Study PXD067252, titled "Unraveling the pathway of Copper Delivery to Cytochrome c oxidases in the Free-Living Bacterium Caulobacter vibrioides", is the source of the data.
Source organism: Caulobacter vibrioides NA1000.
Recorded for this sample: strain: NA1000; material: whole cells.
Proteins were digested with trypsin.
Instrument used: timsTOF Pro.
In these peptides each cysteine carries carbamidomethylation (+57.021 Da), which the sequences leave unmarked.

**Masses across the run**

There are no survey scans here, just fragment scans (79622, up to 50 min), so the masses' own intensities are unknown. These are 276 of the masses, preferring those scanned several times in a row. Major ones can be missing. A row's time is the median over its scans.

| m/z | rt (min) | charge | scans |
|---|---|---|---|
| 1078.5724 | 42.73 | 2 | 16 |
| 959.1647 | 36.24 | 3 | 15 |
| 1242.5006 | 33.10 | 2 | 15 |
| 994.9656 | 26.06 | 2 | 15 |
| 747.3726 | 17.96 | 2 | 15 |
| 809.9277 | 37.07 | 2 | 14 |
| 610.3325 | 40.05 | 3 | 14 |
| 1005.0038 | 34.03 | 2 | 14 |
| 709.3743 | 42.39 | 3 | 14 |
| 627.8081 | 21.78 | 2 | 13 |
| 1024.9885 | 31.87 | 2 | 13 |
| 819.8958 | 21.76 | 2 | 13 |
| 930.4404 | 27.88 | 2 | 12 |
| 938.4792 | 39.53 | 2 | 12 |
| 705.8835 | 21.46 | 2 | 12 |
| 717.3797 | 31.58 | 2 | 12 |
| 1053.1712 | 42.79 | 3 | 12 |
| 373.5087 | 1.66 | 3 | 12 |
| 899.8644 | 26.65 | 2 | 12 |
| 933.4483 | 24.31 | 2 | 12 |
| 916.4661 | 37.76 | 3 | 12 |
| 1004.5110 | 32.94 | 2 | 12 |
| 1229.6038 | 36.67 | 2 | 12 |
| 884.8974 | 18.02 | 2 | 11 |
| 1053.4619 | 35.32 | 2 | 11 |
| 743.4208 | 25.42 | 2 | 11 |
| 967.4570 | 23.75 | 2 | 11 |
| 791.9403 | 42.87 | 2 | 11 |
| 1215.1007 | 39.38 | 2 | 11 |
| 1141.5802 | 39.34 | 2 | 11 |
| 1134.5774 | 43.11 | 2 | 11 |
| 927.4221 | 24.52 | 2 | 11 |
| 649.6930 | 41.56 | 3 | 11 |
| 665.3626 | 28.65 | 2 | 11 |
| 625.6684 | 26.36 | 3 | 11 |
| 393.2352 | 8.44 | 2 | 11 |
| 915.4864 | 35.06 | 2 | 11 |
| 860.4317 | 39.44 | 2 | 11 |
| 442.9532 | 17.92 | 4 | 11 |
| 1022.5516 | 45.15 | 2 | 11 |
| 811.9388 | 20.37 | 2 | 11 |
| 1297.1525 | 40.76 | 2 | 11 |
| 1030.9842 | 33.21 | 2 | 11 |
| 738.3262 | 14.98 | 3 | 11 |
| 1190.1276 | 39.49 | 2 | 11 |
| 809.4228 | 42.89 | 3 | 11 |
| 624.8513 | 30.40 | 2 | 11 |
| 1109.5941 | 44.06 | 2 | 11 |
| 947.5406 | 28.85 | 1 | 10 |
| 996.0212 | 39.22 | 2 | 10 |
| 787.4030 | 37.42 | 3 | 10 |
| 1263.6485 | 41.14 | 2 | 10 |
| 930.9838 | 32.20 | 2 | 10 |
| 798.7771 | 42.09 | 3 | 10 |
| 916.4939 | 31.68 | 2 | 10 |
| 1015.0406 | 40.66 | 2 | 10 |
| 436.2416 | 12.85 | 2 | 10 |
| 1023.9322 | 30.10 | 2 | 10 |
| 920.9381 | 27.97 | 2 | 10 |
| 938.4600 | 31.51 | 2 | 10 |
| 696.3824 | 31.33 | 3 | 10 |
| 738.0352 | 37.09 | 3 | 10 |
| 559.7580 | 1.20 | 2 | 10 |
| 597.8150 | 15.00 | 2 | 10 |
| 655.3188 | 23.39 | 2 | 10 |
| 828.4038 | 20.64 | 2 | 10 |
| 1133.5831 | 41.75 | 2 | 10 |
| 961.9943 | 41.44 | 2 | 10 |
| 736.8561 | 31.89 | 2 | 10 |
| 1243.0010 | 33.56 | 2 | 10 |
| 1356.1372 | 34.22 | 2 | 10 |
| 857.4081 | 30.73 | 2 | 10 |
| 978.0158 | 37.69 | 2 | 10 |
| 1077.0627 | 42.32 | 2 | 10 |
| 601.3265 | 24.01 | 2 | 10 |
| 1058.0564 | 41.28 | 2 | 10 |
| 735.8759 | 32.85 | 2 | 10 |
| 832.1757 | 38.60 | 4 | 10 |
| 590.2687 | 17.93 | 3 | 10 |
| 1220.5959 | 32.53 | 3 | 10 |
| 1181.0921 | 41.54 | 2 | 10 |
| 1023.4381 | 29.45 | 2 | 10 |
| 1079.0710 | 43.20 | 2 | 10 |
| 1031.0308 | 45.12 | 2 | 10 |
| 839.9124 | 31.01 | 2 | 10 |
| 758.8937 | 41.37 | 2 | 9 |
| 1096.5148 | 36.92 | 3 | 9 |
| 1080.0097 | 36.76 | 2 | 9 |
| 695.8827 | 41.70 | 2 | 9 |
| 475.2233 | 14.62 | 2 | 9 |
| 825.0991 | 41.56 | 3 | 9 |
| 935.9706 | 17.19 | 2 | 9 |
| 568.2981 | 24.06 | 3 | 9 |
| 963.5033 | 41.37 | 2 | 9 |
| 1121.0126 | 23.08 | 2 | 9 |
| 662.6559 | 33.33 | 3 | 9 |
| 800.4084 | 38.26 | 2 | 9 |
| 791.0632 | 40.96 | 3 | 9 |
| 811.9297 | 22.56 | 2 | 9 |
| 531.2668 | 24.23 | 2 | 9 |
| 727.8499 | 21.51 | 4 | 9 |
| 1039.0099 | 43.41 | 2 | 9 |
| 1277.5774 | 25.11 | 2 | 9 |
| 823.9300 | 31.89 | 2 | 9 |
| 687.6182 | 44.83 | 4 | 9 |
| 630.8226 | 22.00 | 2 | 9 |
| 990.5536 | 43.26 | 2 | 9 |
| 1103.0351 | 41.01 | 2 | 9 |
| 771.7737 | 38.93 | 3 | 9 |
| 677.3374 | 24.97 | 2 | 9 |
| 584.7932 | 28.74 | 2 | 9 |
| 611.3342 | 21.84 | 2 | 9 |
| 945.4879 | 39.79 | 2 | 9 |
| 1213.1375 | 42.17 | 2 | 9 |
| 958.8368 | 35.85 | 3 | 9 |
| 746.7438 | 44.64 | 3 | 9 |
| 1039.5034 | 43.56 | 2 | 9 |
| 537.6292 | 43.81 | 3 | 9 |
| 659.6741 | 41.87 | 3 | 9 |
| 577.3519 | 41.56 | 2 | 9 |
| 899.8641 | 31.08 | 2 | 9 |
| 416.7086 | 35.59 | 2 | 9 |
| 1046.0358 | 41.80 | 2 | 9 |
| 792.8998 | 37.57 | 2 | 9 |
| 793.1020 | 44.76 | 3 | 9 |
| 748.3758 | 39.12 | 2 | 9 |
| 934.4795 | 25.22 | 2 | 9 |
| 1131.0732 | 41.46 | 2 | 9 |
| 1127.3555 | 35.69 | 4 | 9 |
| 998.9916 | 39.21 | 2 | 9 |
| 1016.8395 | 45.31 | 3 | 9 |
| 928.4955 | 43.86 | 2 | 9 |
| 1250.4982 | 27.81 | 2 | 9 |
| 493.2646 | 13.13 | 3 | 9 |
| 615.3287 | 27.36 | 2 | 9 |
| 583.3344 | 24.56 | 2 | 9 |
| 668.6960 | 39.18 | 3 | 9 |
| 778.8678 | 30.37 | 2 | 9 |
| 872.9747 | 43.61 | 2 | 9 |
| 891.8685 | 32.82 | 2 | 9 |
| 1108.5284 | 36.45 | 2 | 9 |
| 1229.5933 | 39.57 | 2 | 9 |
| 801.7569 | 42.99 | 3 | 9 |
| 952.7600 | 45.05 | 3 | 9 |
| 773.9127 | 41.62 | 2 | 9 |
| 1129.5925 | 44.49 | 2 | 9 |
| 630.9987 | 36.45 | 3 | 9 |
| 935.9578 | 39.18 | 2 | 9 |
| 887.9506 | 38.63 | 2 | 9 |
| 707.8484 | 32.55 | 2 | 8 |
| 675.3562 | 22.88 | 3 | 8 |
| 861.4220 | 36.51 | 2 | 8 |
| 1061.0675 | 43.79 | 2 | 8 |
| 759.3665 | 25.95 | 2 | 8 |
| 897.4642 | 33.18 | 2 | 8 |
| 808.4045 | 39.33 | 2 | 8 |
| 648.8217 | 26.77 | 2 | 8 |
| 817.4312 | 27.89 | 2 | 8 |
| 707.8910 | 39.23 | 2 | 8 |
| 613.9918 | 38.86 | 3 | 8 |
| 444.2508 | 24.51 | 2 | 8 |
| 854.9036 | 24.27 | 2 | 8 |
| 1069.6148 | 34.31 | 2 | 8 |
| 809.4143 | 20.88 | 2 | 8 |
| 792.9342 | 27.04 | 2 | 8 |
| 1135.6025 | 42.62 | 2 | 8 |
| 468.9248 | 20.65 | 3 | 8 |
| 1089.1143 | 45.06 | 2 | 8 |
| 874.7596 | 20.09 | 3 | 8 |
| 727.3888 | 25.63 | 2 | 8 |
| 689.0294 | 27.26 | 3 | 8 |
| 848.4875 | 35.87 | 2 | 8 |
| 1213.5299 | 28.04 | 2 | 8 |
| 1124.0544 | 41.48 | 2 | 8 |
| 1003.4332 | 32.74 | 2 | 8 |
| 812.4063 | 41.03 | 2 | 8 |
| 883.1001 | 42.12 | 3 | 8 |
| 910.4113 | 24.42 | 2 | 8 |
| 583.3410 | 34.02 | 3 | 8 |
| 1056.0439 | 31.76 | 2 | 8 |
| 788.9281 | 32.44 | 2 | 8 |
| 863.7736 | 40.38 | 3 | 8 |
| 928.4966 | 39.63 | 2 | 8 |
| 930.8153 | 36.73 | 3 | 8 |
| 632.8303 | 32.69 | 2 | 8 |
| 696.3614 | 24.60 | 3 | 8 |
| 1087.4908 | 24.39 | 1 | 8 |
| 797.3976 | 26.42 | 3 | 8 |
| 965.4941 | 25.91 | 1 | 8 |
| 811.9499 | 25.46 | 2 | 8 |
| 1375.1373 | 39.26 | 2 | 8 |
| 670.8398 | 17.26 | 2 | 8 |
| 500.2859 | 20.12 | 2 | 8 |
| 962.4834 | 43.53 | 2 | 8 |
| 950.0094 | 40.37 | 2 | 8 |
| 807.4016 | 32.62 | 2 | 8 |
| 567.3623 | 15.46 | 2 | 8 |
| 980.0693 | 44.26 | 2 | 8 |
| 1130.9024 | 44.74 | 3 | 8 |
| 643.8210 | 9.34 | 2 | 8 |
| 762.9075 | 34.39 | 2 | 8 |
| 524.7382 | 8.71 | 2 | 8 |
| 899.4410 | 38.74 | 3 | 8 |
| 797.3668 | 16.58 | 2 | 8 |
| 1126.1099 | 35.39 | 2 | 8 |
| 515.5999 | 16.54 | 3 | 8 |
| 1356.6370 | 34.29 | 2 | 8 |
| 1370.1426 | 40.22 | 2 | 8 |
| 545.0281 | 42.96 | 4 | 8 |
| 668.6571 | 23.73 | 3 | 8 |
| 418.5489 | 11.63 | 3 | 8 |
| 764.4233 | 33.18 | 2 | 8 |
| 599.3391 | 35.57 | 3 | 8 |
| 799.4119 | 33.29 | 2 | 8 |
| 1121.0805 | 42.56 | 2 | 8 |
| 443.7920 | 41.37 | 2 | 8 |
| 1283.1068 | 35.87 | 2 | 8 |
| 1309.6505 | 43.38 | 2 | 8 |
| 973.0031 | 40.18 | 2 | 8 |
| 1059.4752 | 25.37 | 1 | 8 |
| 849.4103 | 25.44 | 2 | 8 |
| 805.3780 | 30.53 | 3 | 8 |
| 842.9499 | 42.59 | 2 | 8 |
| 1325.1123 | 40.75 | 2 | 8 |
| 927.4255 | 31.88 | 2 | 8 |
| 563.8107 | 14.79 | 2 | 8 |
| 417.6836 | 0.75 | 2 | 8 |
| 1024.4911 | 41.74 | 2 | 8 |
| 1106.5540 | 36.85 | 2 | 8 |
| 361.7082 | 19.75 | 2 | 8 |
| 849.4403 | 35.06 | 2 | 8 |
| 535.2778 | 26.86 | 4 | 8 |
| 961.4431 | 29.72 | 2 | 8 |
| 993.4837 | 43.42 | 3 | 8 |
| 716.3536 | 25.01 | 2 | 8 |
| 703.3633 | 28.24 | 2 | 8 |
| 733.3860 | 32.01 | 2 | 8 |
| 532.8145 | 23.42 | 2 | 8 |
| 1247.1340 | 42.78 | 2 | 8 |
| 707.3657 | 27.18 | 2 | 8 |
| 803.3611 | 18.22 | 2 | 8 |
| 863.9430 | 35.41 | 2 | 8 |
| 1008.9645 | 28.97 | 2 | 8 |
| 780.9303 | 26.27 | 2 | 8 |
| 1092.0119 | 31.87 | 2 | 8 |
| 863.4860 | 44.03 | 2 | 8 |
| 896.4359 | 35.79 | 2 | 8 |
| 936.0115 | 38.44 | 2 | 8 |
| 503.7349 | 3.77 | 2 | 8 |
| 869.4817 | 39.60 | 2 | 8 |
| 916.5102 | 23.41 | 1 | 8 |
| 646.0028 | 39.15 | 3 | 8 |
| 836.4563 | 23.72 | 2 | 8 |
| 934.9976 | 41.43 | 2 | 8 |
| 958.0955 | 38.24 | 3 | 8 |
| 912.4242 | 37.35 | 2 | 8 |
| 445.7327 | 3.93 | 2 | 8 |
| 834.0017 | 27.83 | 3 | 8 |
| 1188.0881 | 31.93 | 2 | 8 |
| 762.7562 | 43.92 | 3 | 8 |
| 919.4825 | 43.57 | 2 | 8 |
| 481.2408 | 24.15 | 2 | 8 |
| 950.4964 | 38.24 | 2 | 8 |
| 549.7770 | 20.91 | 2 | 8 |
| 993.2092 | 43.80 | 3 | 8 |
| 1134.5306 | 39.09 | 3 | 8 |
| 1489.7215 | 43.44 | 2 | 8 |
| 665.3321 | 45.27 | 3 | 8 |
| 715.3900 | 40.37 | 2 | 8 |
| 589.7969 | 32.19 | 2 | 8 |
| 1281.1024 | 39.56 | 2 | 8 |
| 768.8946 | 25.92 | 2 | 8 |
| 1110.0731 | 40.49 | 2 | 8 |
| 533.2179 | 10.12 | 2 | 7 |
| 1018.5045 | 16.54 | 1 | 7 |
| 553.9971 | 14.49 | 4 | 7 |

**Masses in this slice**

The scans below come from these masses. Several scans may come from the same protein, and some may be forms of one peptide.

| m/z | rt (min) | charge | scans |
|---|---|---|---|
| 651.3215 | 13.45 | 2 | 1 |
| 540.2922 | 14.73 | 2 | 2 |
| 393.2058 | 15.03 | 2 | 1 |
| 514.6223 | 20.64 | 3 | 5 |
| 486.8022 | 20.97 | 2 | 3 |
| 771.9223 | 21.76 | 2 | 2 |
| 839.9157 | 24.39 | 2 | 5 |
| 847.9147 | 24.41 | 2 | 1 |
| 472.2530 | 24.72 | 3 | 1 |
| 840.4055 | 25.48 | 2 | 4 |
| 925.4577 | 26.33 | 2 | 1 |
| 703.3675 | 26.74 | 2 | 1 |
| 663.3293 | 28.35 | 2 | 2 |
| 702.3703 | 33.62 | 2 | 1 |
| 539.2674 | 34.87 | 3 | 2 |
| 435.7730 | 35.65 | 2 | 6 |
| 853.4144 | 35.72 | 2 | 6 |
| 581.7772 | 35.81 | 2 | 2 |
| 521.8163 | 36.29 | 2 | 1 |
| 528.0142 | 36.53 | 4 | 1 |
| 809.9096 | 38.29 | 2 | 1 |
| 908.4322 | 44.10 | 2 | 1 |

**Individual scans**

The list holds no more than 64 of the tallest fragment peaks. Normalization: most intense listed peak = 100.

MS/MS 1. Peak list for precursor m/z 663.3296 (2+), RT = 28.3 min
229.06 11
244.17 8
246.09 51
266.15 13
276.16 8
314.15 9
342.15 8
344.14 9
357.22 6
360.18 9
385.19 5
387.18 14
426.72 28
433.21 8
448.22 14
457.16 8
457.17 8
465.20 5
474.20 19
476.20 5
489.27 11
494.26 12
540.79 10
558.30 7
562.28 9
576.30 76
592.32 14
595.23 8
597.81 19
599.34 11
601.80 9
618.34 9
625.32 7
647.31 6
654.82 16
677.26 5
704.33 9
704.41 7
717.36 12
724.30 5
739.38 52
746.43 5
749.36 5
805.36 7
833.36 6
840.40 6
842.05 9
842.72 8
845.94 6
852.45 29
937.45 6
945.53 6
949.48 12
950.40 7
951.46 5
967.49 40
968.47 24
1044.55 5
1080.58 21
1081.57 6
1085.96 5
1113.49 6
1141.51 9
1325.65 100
Labelled peaks:
- 489.27: y4
- 576.30: y5
- 739.38: y6
- 852.45: y7
- 967.49: y8
- 1080.58: y9
- 540.79: y9++
- 597.81: y10++
- 246.09: b2
- 474.20: b4
- 357.22: y3-NH3
- 558.30: y5-H2O
- 949.48: y8-H2O
- 229.06: b2-NH3
- 342.15: b3-NH3
- 457.17: b4-NH3
- 654.82: precursor-NH3++
- 1325.65: precursor
Proposed peptide: MNIDLYSDRAK
Posterior probability: 99%
Protein: Chaperone protein ClpB (clpB, Q9A9T4)

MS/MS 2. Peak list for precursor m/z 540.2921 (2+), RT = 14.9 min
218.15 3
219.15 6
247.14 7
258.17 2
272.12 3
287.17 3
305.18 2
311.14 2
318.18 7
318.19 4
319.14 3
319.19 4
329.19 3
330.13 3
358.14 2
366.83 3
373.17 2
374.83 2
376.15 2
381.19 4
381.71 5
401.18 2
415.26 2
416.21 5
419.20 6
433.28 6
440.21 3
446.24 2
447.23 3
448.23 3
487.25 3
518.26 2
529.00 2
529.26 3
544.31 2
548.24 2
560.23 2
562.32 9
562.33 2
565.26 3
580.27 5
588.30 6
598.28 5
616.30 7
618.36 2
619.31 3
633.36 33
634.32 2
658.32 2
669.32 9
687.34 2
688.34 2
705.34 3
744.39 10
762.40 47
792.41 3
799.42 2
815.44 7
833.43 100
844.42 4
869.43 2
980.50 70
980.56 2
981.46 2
Labelled peaks:
- 218.15: y2
- 305.18: y3
- 433.28: y4
- 562.32: y5
- 633.36: y6
- 762.40: y7
- 381.71: y7++
- 833.43: y8
- 980.50: y9
- 247.14: b2
- 318.18: b3
- 447.23: b4
- 518.26: b5
- 287.17: y3-H2O
- 415.26: y4-H2O
- 544.31: y5-H2O
- 744.39: y7-H2O
- 815.44: y8-H2O
- 844.42: b8-H2O
- 219.15: a2
- 272.12: internal AEA
- 416.21: internal AEKS
Proposed peptide: VFAEAEKSAK
Posterior probability: 99%
Protein: Chaperone protein ClpB (clpB, Q9A9T4)

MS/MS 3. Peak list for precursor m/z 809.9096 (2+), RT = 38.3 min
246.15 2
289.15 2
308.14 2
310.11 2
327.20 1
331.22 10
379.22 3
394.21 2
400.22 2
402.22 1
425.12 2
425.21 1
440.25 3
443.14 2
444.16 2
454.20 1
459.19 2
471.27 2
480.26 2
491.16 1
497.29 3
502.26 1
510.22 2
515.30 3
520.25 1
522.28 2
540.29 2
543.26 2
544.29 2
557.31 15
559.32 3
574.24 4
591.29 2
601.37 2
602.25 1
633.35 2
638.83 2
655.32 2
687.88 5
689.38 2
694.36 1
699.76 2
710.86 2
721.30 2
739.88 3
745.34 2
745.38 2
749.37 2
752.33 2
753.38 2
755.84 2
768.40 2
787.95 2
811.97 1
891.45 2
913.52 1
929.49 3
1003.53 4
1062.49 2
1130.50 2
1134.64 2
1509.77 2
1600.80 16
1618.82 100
Labelled peaks:
- 331.22: y2
- 557.31: y4
- 687.88: y11++
- 745.38: y12++
- 574.24: b5
- 721.30: b6
- 1062.49: b9
- 540.29: y4-NH3
- 655.32: y5-NH3
- 768.40: y6-NH3
- 443.14: b4-H2O
- 1618.82: precursor
Proposed peptide: EDESLFLIDPERR
Posterior probability: 99%
Protein: Leucyl/phenylalanyl-tRNA--protein transferase (aat, B8GWN5)

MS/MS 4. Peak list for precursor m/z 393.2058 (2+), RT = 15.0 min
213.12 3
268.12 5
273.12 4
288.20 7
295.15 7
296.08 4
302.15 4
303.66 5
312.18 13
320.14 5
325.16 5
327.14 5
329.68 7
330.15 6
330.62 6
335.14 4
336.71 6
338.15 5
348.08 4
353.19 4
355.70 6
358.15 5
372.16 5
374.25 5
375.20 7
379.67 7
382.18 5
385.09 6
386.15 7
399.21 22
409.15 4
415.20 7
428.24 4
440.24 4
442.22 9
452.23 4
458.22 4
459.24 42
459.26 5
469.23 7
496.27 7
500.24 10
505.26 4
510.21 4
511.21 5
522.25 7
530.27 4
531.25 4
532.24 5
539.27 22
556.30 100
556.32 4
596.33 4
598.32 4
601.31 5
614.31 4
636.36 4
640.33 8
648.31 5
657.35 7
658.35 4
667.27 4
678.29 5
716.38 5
Labelled peaks:
- 312.18: y2
- 459.24: y3
- 556.30: y4
- 657.35: y5
- 295.15: y2-NH3
- 442.22: y3-NH3
- 539.27: y4-NH3
- 640.33: y5-NH3
- 355.70: y6-H2O++
Proposed peptide: GATPFHR
Posterior probability: 98%
Protein: tRNA (cytidine(34)-2'-O)-methyltransferase (trmL, A0A0H3C4U6)

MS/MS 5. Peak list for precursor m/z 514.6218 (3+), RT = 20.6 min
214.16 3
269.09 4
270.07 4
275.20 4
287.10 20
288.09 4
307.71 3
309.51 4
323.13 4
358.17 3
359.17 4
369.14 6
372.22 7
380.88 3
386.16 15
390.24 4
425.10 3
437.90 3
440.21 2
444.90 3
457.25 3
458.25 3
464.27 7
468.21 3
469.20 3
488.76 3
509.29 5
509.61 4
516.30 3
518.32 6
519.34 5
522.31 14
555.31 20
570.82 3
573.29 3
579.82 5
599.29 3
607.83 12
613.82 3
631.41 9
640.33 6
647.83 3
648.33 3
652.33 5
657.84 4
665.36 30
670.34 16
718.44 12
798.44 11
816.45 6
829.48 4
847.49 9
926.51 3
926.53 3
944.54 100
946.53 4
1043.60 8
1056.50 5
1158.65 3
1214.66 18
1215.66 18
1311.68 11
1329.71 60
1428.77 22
Labelled peaks:
- 518.32: y4
- 631.41: y5
- 718.44: y6
- 847.49: y7
- 944.54: y8
- 1043.60: y9
- 522.31: y9++
- 1158.65: y10
- 579.82: y10++
- 1215.66: y11
- 1329.71: y12
- 665.36: y12++
- 1428.77: y13
- 372.22: y3-H2O
- 829.48: y7-H2O
- 926.53: y8-H2O
- 570.82: y10-H2O++
- 1311.68: y12-H2O
- 386.16: internal VNGD
- 670.34: internal PESLKD
Proposed peptide: IVNGDVPESLKDKK
Posterior probability: 99%
Protein: Chaperone protein ClpB (clpB, Q9A9T4)

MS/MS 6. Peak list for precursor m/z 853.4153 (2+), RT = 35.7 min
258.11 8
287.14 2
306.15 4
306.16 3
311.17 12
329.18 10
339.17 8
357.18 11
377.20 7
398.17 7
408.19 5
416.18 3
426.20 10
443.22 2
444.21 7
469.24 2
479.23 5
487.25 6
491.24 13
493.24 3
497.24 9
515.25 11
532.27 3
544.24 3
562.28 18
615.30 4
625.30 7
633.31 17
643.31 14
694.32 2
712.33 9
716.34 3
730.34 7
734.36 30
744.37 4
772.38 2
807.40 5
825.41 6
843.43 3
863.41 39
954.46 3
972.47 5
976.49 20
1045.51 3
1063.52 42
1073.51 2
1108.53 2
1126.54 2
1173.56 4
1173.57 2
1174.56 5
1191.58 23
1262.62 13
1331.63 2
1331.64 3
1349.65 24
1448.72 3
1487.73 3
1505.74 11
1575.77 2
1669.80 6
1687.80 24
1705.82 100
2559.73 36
Labelled peaks:
- 306.16: y2
- 377.20: y3
- 491.24: y4
- 562.28: y5
- 633.31: y6
- 734.36: y7
- 863.41: y8
- 976.49: y9
- 1063.52: y10
- 1191.58: y11
- 1262.62: y12
- 1349.65: y13
- 1448.72: y14
- 1505.74: y15
- 258.11: b3
- 357.18: b4
- 444.21: b5
- 515.25: b6
- 643.31: b7
- 730.34: b8
- 843.43: b9
- 972.47: b10
- 1073.51: b11
- 1045.51: y10-H2O
- 1173.57: y11-H2O
- 1174.56: y11-NH3
- 1331.64: y13-H2O
- 1487.73: y15-H2O
- 744.37: y15-H2O++
- 339.17: b4-H2O
- 426.20: b5-H2O
- 497.24: b6-H2O
- 625.30: b7-H2O
- 712.33: b8-H2O
- 825.41: b9-H2O
- 954.46: b10-H2O
- 1126.54: b12-H2O
- 329.18: a4
- 487.25: a6
- 1705.82: precursor
- 287.14: internal SAQ
Proposed peptide: EAGVSAQSLETAANAMR
Posterior probability: 99%
Protein: Chaperone protein ClpB (clpB, Q9A9T4)

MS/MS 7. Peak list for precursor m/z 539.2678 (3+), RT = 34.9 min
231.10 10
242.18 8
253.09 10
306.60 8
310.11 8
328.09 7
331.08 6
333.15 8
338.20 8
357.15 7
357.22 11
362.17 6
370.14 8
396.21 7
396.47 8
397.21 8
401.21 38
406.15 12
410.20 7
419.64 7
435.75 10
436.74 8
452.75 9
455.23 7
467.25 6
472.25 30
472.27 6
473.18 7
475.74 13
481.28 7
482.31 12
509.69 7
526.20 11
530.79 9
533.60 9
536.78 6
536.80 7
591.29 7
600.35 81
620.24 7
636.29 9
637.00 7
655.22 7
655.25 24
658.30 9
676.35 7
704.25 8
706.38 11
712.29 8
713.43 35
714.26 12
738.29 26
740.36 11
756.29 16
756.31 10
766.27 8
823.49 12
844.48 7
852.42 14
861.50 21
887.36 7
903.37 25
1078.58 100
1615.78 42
Labelled peaks:
- 401.21: y3
- 472.25: y4
- 600.35: y5
- 713.43: y6
- 357.22: y6++
- 481.28: y8++
- 253.09: b2
- 526.20: b4
- 655.25: b5
- 756.29: b6
- 903.37: b7
- 455.23: y4-NH3
- 472.27: y8-H2O++
- 536.80: y9-H2O++
- 738.29: b6-H2O
- 533.60: precursor-NH3+++
- 1615.78: precursor
Proposed peptide: HDSWETFLKAPER
Posterior probability: 99%
Protein: tRNA (cytidine(34)-2'-O)-methyltransferase (trmL, A0A0H3C4U6)

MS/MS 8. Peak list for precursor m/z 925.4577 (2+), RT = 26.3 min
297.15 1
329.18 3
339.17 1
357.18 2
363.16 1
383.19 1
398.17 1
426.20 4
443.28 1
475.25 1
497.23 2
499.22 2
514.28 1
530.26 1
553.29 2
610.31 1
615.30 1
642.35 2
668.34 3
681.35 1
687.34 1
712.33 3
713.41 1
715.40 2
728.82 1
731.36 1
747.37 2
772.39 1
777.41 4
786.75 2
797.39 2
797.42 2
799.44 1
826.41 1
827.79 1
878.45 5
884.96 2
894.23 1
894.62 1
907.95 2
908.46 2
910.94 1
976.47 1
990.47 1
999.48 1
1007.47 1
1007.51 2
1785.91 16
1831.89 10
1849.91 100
Against scan 6, this peptide measures about 144.08 Da heavier. Recurring here: that scan's b4. Shifted by that mass: that scan's y6 to 777.41 (y7 here), y7 to 878.45 (y8 here), y8 to 1007.51 (y9 here).
Labelled peaks:
- 777.41: y7
- 878.45: y8
- 1007.51: y9
- 668.34: y12++
- 747.37: y14++
- 357.18: b4
- 713.41: y7-CH4SO
- 990.47: y9-NH3
- 339.17: b4-H2O
- 426.20: b5-H2O
- 497.23: b6-H2O
- 712.33: b8-H2O
- 329.18: a4
- 1849.91: precursor
Proposed peptide: EAGVSAQSLETAANAM[Oxidation]RK
Posterior probability: 90%
Protein: Chaperone protein ClpB (clpB, Q9A9T4)

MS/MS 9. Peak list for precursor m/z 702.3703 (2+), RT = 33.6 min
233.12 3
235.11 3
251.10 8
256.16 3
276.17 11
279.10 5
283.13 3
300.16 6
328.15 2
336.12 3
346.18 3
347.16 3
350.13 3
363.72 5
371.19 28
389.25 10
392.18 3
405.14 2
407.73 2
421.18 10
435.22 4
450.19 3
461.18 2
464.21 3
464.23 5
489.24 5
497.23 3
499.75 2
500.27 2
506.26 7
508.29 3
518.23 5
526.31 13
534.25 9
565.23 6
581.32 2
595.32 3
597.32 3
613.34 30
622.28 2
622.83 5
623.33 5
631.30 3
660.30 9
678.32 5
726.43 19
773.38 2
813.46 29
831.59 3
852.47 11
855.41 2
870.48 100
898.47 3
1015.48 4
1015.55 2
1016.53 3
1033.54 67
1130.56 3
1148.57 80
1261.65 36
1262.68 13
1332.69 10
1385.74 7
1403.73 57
Labelled peaks:
- 276.17: y2
- 389.25: y3
- 526.31: y4
- 613.34: y5
- 726.43: y6
- 363.72: y6++
- 813.46: y7
- 870.48: y8
- 1033.54: y9
- 1148.57: y10
- 1261.65: y11
- 1332.69: y12
- 256.16: b3
- 371.19: b4
- 534.25: b5
- 678.32: b7
- 1015.48: b10
- 595.32: y5-H2O
- 852.47: y8-H2O
- 1016.53: y9-NH3
- 1130.56: y10-H2O
- 660.30: b7-H2O
- 773.38: b8-H2O
- 506.26: a5
- 1403.73: precursor
- 251.10: internal DY-CO
- 279.10: internal DY
- 300.16: internal ALD
- 336.12: internal DYG
- 392.18: internal LDY
Proposed peptide: AALDYGSLSHLTR
Posterior probability: 99%
Protein: tRNA (cytidine(34)-2'-O)-methyltransferase (trmL, A0A0H3C4U6)

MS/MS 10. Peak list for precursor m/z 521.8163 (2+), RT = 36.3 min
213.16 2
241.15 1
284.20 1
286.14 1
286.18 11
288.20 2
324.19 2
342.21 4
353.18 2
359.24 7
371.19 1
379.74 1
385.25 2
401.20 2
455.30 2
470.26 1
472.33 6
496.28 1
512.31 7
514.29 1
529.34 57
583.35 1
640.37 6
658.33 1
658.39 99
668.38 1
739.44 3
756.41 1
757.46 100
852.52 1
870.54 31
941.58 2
Labelled peaks:
- 288.20: y2
- 359.24: y3
- 472.33: y4
- 529.34: y5
- 658.39: y6
- 757.46: y7
- 870.54: y8
- 941.58: y9
- 286.18: b3
- 385.25: b4
- 514.29: b5
- 342.21: y3-NH3
- 455.30: y4-NH3
- 512.31: y5-NH3
- 640.37: y6-H2O
- 852.52: y8-H2O
- 496.28: b5-H2O
- 213.16: internal IV
- 284.20: internal AIV
- 286.14: internal VEG
- 371.19: internal EGLA
Proposed peptide: TAIVEGLALR
Posterior probability: 99%
Protein: Chaperone protein ClpB (clpB, Q9A9T4)

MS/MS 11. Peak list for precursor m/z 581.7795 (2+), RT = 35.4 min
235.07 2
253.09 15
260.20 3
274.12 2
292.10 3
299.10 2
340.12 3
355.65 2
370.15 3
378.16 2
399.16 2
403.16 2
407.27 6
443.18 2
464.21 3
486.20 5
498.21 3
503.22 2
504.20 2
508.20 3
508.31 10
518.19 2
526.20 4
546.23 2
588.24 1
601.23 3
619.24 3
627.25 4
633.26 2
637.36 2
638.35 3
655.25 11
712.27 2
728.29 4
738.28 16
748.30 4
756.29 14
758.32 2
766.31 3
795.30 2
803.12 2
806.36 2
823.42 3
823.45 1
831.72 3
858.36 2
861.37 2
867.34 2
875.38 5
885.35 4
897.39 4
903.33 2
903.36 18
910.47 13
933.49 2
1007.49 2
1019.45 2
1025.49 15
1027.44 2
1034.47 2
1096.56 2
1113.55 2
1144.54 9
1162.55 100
Compared with scan 7, the neutral mass is about 453.24 Da lighter. The peaks in common include that scan's b2, b4, b5, b6 and b7. Moved by the same mass: scan 7's y6 to 260.20 (y2 here).
Labelled peaks:
- 260.20: y2
- 407.27: y3
- 508.31: y4
- 637.36: y5
- 910.47: y7
- 1025.49: y8
- 253.09: b2
- 340.12: b3
- 526.20: b4
- 655.25: b5
- 756.29: b6
- 903.36: b7
- 1007.49: y8-H2O
- 508.20: b4-H2O
- 738.28: b6-H2O
- 885.35: b7-H2O
- 443.18: b7-H2O++
- 627.25: a5
- 728.29: a6
- 1162.55: precursor
- 274.12: internal SW
- 518.19: internal DSWE
Proposed peptide: HDSWETFLK
Posterior probability: 99%
Protein: tRNA (cytidine(34)-2'-O)-methyltransferase (trmL, A0A0H3C4U6)

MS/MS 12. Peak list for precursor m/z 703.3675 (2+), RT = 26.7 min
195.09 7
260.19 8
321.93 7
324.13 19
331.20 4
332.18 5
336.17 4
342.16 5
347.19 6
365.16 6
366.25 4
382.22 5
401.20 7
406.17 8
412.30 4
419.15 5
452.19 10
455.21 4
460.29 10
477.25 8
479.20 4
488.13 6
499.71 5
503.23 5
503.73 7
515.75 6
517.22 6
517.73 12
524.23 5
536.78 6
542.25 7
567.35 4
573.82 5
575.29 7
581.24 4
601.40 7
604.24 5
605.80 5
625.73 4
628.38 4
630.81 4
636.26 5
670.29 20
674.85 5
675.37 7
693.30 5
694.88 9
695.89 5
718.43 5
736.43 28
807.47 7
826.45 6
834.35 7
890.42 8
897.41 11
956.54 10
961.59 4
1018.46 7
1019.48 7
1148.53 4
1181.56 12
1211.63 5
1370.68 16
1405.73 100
Labelled peaks:
- 260.19: y2
- 736.43: y6
- 807.47: y7
- 1211.63: y10
- 674.85: y11++
- 195.09: b2
- 324.13: b3
- 452.19: b4
- 670.29: b6
- 517.22: b9++
- 718.43: y6-H2O
- 581.24: b5-H2O
Proposed peptide: GHQ[Deamidated]QFAPEHILK
Posterior probability: 95%
Protein: Chaperone protein ClpB (clpB, Q9A9T4)

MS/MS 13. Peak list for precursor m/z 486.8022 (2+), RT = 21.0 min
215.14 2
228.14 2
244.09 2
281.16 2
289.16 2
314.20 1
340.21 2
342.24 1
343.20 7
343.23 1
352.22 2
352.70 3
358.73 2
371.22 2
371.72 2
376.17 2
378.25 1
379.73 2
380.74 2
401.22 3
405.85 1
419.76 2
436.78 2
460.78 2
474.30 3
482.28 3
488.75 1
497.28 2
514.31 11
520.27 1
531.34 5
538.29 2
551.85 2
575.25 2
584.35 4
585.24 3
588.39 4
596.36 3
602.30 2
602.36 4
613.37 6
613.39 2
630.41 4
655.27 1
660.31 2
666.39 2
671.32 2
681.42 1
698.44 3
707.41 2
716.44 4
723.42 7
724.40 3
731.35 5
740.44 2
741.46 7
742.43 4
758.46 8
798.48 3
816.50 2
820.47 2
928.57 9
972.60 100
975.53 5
Labelled peaks:
- 531.34: y4
- 630.41: y5
- 758.46: y6
- 379.73: y6++
- 215.14: b2
- 343.20: b3
- 798.48: b7
- 314.20: y2-NH3
- 401.22: y3-NH3
- 514.31: y4-NH3
- 613.37: y5-NH3
- 740.44: y6-H2O
- 371.22: y6-NH3++
- 972.60: precursor
Proposed peptide: TIQVLSRR
Posterior probability: 95%
Protein: Chaperone protein ClpB (clpB, Q9A9T4)

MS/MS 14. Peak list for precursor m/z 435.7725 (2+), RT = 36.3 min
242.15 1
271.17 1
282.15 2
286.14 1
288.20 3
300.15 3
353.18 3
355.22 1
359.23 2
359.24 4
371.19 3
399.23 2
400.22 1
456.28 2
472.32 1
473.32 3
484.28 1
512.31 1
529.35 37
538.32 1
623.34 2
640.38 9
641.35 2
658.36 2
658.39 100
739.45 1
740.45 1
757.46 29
Compared with scan 10, the neutral mass is about 172.09 Da lighter. Shared peaks include that scan's y2, y3, y4, y5, y6 and y7.
Labelled peaks:
- 288.20: y2
- 359.24: y3
- 472.32: y4
- 529.35: y5
- 658.39: y6
- 757.46: y7
- 399.23: b4
- 512.31: b5
- 640.38: y6-H2O
- 641.35: y6-NH3
- 739.45: y7-H2O
- 242.15: internal GLA
- 286.14: internal VEG
- 371.19: internal EGLA
Proposed peptide: IVEGLALR
Posterior probability: 99%
Protein: Chaperone protein ClpB (clpB, Q9A9T4)

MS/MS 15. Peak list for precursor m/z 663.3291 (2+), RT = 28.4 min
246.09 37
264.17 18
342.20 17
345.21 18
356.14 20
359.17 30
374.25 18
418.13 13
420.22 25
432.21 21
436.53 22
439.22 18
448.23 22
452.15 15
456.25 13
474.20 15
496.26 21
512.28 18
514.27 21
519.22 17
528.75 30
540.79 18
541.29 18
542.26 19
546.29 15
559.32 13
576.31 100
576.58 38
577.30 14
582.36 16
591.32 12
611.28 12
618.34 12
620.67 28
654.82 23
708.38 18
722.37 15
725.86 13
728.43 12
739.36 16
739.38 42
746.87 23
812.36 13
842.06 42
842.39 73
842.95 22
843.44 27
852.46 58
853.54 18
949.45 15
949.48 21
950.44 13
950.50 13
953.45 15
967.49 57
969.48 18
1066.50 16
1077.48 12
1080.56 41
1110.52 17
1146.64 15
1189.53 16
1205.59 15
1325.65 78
Same precursor as scan 1 and at about the same time. Recurring here: scan 1's b2, b4, y5, y6, y7, y8, y9 and y9++.
Labelled peaks:
- 374.25: y3
- 576.31: y5
- 739.38: y6
- 852.46: y7
- 967.49: y8
- 1080.56: y9
- 540.79: y9++
- 246.09: b2
- 359.17: b3
- 474.20: b4
- 949.48: y8-H2O
- 654.82: precursor-NH3++
- 1325.65: precursor
- 456.25: internal NIDL
- 541.29: y9++ isotope
Proposed peptide: MNIDLYSDRAK
Posterior probability: 99%
Protein: Chaperone protein ClpB (clpB, Q9A9T4)

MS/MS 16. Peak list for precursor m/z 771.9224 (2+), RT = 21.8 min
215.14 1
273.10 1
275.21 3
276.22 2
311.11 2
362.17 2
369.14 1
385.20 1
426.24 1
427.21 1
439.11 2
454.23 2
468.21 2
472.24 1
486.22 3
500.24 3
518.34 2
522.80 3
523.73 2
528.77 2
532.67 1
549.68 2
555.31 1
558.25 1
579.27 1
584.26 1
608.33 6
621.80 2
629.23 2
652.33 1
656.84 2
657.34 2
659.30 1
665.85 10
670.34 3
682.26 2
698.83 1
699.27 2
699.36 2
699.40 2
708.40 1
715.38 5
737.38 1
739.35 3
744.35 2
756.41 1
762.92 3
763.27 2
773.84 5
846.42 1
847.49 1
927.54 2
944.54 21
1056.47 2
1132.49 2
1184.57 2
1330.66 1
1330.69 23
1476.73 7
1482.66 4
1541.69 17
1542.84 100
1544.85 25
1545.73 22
Compared with scan 5, the neutral mass is about 0.99 Da heavier. Shared peaks include scan 5's y7 and y8. Moved by the same mass, divided by the ion's charge: scan 5's y12 to 1330.69, y12++ to 665.85.
Labelled peaks:
- 275.21: y2
- 847.49: y7
- 944.54: y8
- 608.33: y11++
- 1330.69: y12
- 665.85: y12++
- 715.38: y13++
- 385.20: b4
- 500.24: b5
- 656.84: y12-H2O++
- 657.34: y12-NH3++
- 472.24: a5
- 762.92: precursor-H2O++
- 1542.84: precursor
Proposed peptide: IVN[Deamidated]GDVPESLKDKK
Posterior probability: 99%
Protein: Chaperone protein ClpB (clpB, Q9A9T4)

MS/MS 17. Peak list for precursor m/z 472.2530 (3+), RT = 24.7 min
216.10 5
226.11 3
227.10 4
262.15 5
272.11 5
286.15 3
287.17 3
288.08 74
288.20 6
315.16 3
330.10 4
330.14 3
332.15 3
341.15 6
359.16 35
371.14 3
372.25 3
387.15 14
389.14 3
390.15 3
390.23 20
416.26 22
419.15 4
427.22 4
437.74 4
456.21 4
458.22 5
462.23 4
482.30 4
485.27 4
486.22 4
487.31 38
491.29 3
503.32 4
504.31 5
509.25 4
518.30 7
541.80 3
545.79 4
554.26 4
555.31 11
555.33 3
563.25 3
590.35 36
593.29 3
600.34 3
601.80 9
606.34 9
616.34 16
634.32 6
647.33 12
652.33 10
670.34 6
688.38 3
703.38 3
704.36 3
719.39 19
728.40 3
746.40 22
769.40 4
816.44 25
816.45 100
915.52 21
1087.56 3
Compared with scan 16, the neutral mass is about 128.09 Da lighter. Moved by the same mass, divided by the ion's charge: that scan's y7 to 719.39 (y6 here), y8 to 816.45 (y7 here), y12++ to 601.80 (y11++ here).
Labelled peaks:
- 390.23: y3
- 503.32: y4
- 590.35: y5
- 719.39: y6
- 816.45: y7
- 915.52: y8
- 1087.56: y10
- 601.80: y11++
- 287.17: y5-NH3++
- 593.29: y11-NH3++
- 288.08: internal N[Deamidated]GD
- 387.15: internal VN[Deamidated]GD
- 427.22: internal PESL
- 555.31: internal PESLK
- 670.34: internal PESLKD
Proposed peptide: IVN[Deamidated]GDVPESLKDK
Posterior probability: 98%
Protein: Chaperone protein ClpB (clpB, Q9A9T4)

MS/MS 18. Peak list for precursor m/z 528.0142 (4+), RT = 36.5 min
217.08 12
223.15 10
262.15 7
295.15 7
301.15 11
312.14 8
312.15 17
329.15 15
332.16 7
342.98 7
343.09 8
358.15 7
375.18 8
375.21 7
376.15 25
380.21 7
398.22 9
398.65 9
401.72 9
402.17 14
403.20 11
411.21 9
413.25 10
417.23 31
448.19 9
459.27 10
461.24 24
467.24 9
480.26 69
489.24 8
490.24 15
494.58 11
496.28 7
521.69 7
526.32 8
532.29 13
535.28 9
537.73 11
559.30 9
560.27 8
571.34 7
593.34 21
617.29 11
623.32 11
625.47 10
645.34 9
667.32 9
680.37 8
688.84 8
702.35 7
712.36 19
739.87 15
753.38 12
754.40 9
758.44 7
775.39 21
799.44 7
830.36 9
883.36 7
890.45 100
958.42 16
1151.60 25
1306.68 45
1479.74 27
Labelled peaks: no ion series assigned
Proposed peptide: none found

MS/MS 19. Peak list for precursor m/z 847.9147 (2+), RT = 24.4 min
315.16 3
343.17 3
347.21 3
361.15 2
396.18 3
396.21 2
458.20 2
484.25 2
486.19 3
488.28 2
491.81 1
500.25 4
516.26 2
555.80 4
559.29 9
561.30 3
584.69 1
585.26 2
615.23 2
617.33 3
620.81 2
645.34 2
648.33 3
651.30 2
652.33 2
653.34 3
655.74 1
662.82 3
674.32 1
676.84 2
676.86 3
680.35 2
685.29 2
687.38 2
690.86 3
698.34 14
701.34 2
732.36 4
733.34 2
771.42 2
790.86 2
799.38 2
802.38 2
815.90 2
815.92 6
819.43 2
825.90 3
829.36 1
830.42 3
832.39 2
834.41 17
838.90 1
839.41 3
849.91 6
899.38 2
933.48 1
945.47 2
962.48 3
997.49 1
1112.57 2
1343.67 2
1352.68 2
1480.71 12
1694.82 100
Labelled peaks:
- 347.21: y3
- 559.29: y5
- 687.38: y6
- 834.41: y7
- 997.49: y8
- 648.33: y11++
- 1352.68: y12
- 676.84: y12++
- 1480.71: y14
- 585.26: b7
- 698.34: b8
- 933.48: y8-CH4SO
- 732.36: y14-NH3++
- 680.35: b8-H2O
- 838.90: precursor-H2O++
- 839.41: precursor-NH3++
- 1694.82: precursor
Proposed peptide: VDGAGGQLYM[Oxidation]KPDTAR
Posterior probability: 99%
Protein: Chaperone protein ClpB (clpB, Q9A9T4)

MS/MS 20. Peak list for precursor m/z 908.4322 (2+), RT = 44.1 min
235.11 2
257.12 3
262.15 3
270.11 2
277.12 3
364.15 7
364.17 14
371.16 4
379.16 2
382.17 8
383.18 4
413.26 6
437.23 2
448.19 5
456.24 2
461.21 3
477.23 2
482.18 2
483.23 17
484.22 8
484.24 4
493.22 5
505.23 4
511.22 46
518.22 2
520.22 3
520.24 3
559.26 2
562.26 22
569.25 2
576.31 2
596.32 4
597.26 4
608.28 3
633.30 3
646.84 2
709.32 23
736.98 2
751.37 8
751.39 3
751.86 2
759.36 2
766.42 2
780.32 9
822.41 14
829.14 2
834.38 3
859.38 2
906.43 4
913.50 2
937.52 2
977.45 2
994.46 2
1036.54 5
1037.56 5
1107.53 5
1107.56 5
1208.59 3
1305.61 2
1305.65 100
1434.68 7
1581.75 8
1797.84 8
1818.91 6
Labelled peaks:
- 262.15: y2
- 505.23: y4
- 562.26: y5
- 709.32: y6
- 822.41: y7
- 1036.54: y9
- 1208.59: y11
- 1305.65: y12
- 1434.68: y13
- 1581.75: y14
- 235.11: b2
- 382.17: b3
- 511.22: b4
- 608.28: b5
- 780.32: b7
- 994.46: b9
- 1107.53: b10
- 364.17: b3-H2O
- 493.22: b4-H2O
- 270.11: internal PGD
- 277.12: internal FE
- 364.15: internal SFE
- 484.24: internal PGDTL
Proposed peptide: FSFEPGDTLLFGNESR
Posterior probability: 99%
Protein: tRNA (cytidine(34)-2'-O)-methyltransferase (trmL, A0A0H3C4U6)

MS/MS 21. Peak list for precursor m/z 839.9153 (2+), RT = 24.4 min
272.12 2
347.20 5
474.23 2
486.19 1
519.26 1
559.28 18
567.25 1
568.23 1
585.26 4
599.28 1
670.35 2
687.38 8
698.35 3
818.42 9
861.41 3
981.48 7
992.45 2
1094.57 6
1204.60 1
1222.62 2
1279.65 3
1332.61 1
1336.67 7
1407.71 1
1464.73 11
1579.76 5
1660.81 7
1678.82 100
Against scan 19, this peptide measures about 16.00 Da lighter. Shared peaks include scan 19's b7, b8, y3, y5 and y6. Shifted by that mass: scan 19's y7 to 818.42, y8 to 981.48, y12 to 1336.67, y14 to 1464.73.
Labelled peaks:
- 347.20: y3
- 559.28: y5
- 687.38: y6
- 818.42: y7
- 981.48: y8
- 1094.57: y9
- 1222.62: y10
- 1279.65: y11
- 1336.67: y12
- 1407.71: y13
- 1464.73: y14
- 1579.76: y15
- 272.12: b3
- 585.26: b7
- 698.35: b8
- 861.41: b9
- 992.45: b10
- 670.35: y6-NH3
- 1204.60: y10-H2O
- 567.25: b7-H2O
- 568.23: b7-NH3
- 1678.82: precursor
Proposed peptide: VDGAGGQLYMKPDTAR
Posterior probability: 99%
Protein: Chaperone protein ClpB (clpB, Q9A9T4)

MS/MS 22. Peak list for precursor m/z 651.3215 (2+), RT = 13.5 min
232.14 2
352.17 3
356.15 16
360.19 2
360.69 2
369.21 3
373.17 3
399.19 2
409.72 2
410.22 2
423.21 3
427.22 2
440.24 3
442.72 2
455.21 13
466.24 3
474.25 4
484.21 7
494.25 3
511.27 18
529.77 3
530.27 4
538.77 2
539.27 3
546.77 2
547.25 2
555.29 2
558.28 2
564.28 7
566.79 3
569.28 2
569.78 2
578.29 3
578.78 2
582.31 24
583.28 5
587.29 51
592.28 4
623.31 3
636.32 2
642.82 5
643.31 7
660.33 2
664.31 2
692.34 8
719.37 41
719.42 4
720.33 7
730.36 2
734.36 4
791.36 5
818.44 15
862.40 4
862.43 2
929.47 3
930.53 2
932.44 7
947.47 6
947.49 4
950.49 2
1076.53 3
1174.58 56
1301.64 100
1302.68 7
Labelled peaks:
- 232.14: y2
- 440.24: y4
- 511.27: y5
- 582.31: y6
- 719.37: y7
- 360.19: y7++
- 818.44: y8
- 409.72: y8++
- 947.49: y9
- 474.25: y9++
- 1076.53: y10
- 538.77: y10++
- 587.29: y11++
- 484.21: b5
- 583.28: b6
- 720.33: b7
- 791.36: b8
- 862.40: b9
- 352.17: y3-NH3
- 423.21: y4-NH3
- 494.25: y5-NH3
- 929.47: y9-H2O
- 529.77: y10-H2O++
- 578.29: y11-H2O++
- 578.78: y11-NH3++
- 692.34: a7
- 1301.64: precursor
- 356.15: internal PEE
- 455.21: internal PEEV
- 592.28: internal PEEVH
- 410.22: y8++ isotope
Proposed peptide: GAPEEVHAAAHGR
Posterior probability: 99%
Protein: tRNA (cytidine(34)-2'-O)-methyltransferase (trmL, A0A0H3C4U6)

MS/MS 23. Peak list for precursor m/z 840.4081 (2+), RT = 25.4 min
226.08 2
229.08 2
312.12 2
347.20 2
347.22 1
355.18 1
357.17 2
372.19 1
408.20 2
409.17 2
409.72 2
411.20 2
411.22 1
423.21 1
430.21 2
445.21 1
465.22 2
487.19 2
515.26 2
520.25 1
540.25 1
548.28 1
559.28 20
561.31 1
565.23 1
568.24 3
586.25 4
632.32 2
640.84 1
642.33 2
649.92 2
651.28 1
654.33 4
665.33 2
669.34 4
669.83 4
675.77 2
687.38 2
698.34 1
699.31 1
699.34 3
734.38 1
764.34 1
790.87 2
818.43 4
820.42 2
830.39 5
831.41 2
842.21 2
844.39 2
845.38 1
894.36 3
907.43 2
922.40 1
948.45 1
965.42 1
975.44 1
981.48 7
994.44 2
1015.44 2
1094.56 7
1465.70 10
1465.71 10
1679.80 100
Against scan 21, the neutral mass is about 0.99 Da heavier. The peaks in common include that scan's y3, y5, y6, y7, y8 and y9. Shifted by that mass: that scan's b7 to 586.25, b8 to 699.34, y14 to 1465.71.
Labelled peaks:
- 347.20: y3
- 559.28: y5
- 687.38: y6
- 818.43: y7
- 981.48: y8
- 1094.56: y9
- 669.34: y12++
- 1465.71: y14
- 790.87: y15++
- 586.25: b7
- 699.34: b8
- 445.21: y4-NH3
- 632.32: y11-NH3++
- 568.24: b7-H2O
- 844.39: b9-H2O
- 845.38: b9-NH3
- 975.44: b10-H2O
- 831.41: precursor-H2O++
- 1679.80: precursor
- 408.20: internal LYM
Proposed peptide: VDGAGGQ[Deamidated]LYMKPDTAR
Posterior probability: 95%
Protein: Chaperone protein ClpB (clpB, Q9A9T4)

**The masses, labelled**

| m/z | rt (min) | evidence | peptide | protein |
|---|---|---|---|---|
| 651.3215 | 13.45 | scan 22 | GAPEEVHAAAHGR | trmL |
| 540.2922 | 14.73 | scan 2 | VFAEAEKSAK | clpB |
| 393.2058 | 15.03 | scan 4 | GATPFHR | trmL |
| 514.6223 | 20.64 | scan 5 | IVNGDVPESLKDKK | clpB |
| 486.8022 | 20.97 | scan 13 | TIQVLSRR | clpB |
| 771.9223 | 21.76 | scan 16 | IVN[Deamidated]GDVPESLKDKK | clpB |
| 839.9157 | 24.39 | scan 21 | VDGAGGQLYMKPDTAR | clpB |
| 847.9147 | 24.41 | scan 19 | VDGAGGQLYM[Oxidation]KPDTAR | clpB |
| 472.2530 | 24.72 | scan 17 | IVN[Deamidated]GDVPESLKDK | clpB |
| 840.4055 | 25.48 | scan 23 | VDGAGGQ[Deamidated]LYMKPDTAR | clpB |
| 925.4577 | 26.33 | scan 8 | EAGVSAQSLETAANAM[Oxidation]RK | clpB |
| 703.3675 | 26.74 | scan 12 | GHQ[Deamidated]QFAPEHILK | clpB |
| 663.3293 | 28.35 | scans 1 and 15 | MNIDLYSDRAK | clpB |
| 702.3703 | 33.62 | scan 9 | AALDYGSLSHLTR | trmL |
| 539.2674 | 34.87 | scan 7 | HDSWETFLKAPER | trmL |
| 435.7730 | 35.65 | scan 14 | IVEGLALR | clpB |
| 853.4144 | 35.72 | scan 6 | EAGVSAQSLETAANAMR | clpB |
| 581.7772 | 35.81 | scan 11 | HDSWETFLK | trmL |
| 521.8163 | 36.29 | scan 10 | TAIVEGLALR | clpB |
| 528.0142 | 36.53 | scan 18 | unassigned | - |
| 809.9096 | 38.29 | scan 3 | EDESLFLIDPERR | aat |
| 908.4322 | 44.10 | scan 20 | FSFEPGDTLLFGNESR | trmL |

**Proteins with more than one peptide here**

- Scans 1, 2, 5, 6, 8, 10, 12, 13, 14, 15, 16, 17, 19, 21 and 23: 11 peptides of Chaperone protein ClpB (clpB, Q9A9T4). These scans cover residues 1-11, 25-36, 74-99, 128-145, 190-197 and 213-236 of its 859 residues.
- Scans 4, 7, 9, 11, 20 and 22: 6 peptides of tRNA (cytidine(34)-2'-O)-methyltransferase (trmL, A0A0H3C4U6). These scans cover residues 46-71 and 83-118 of its 154 residues.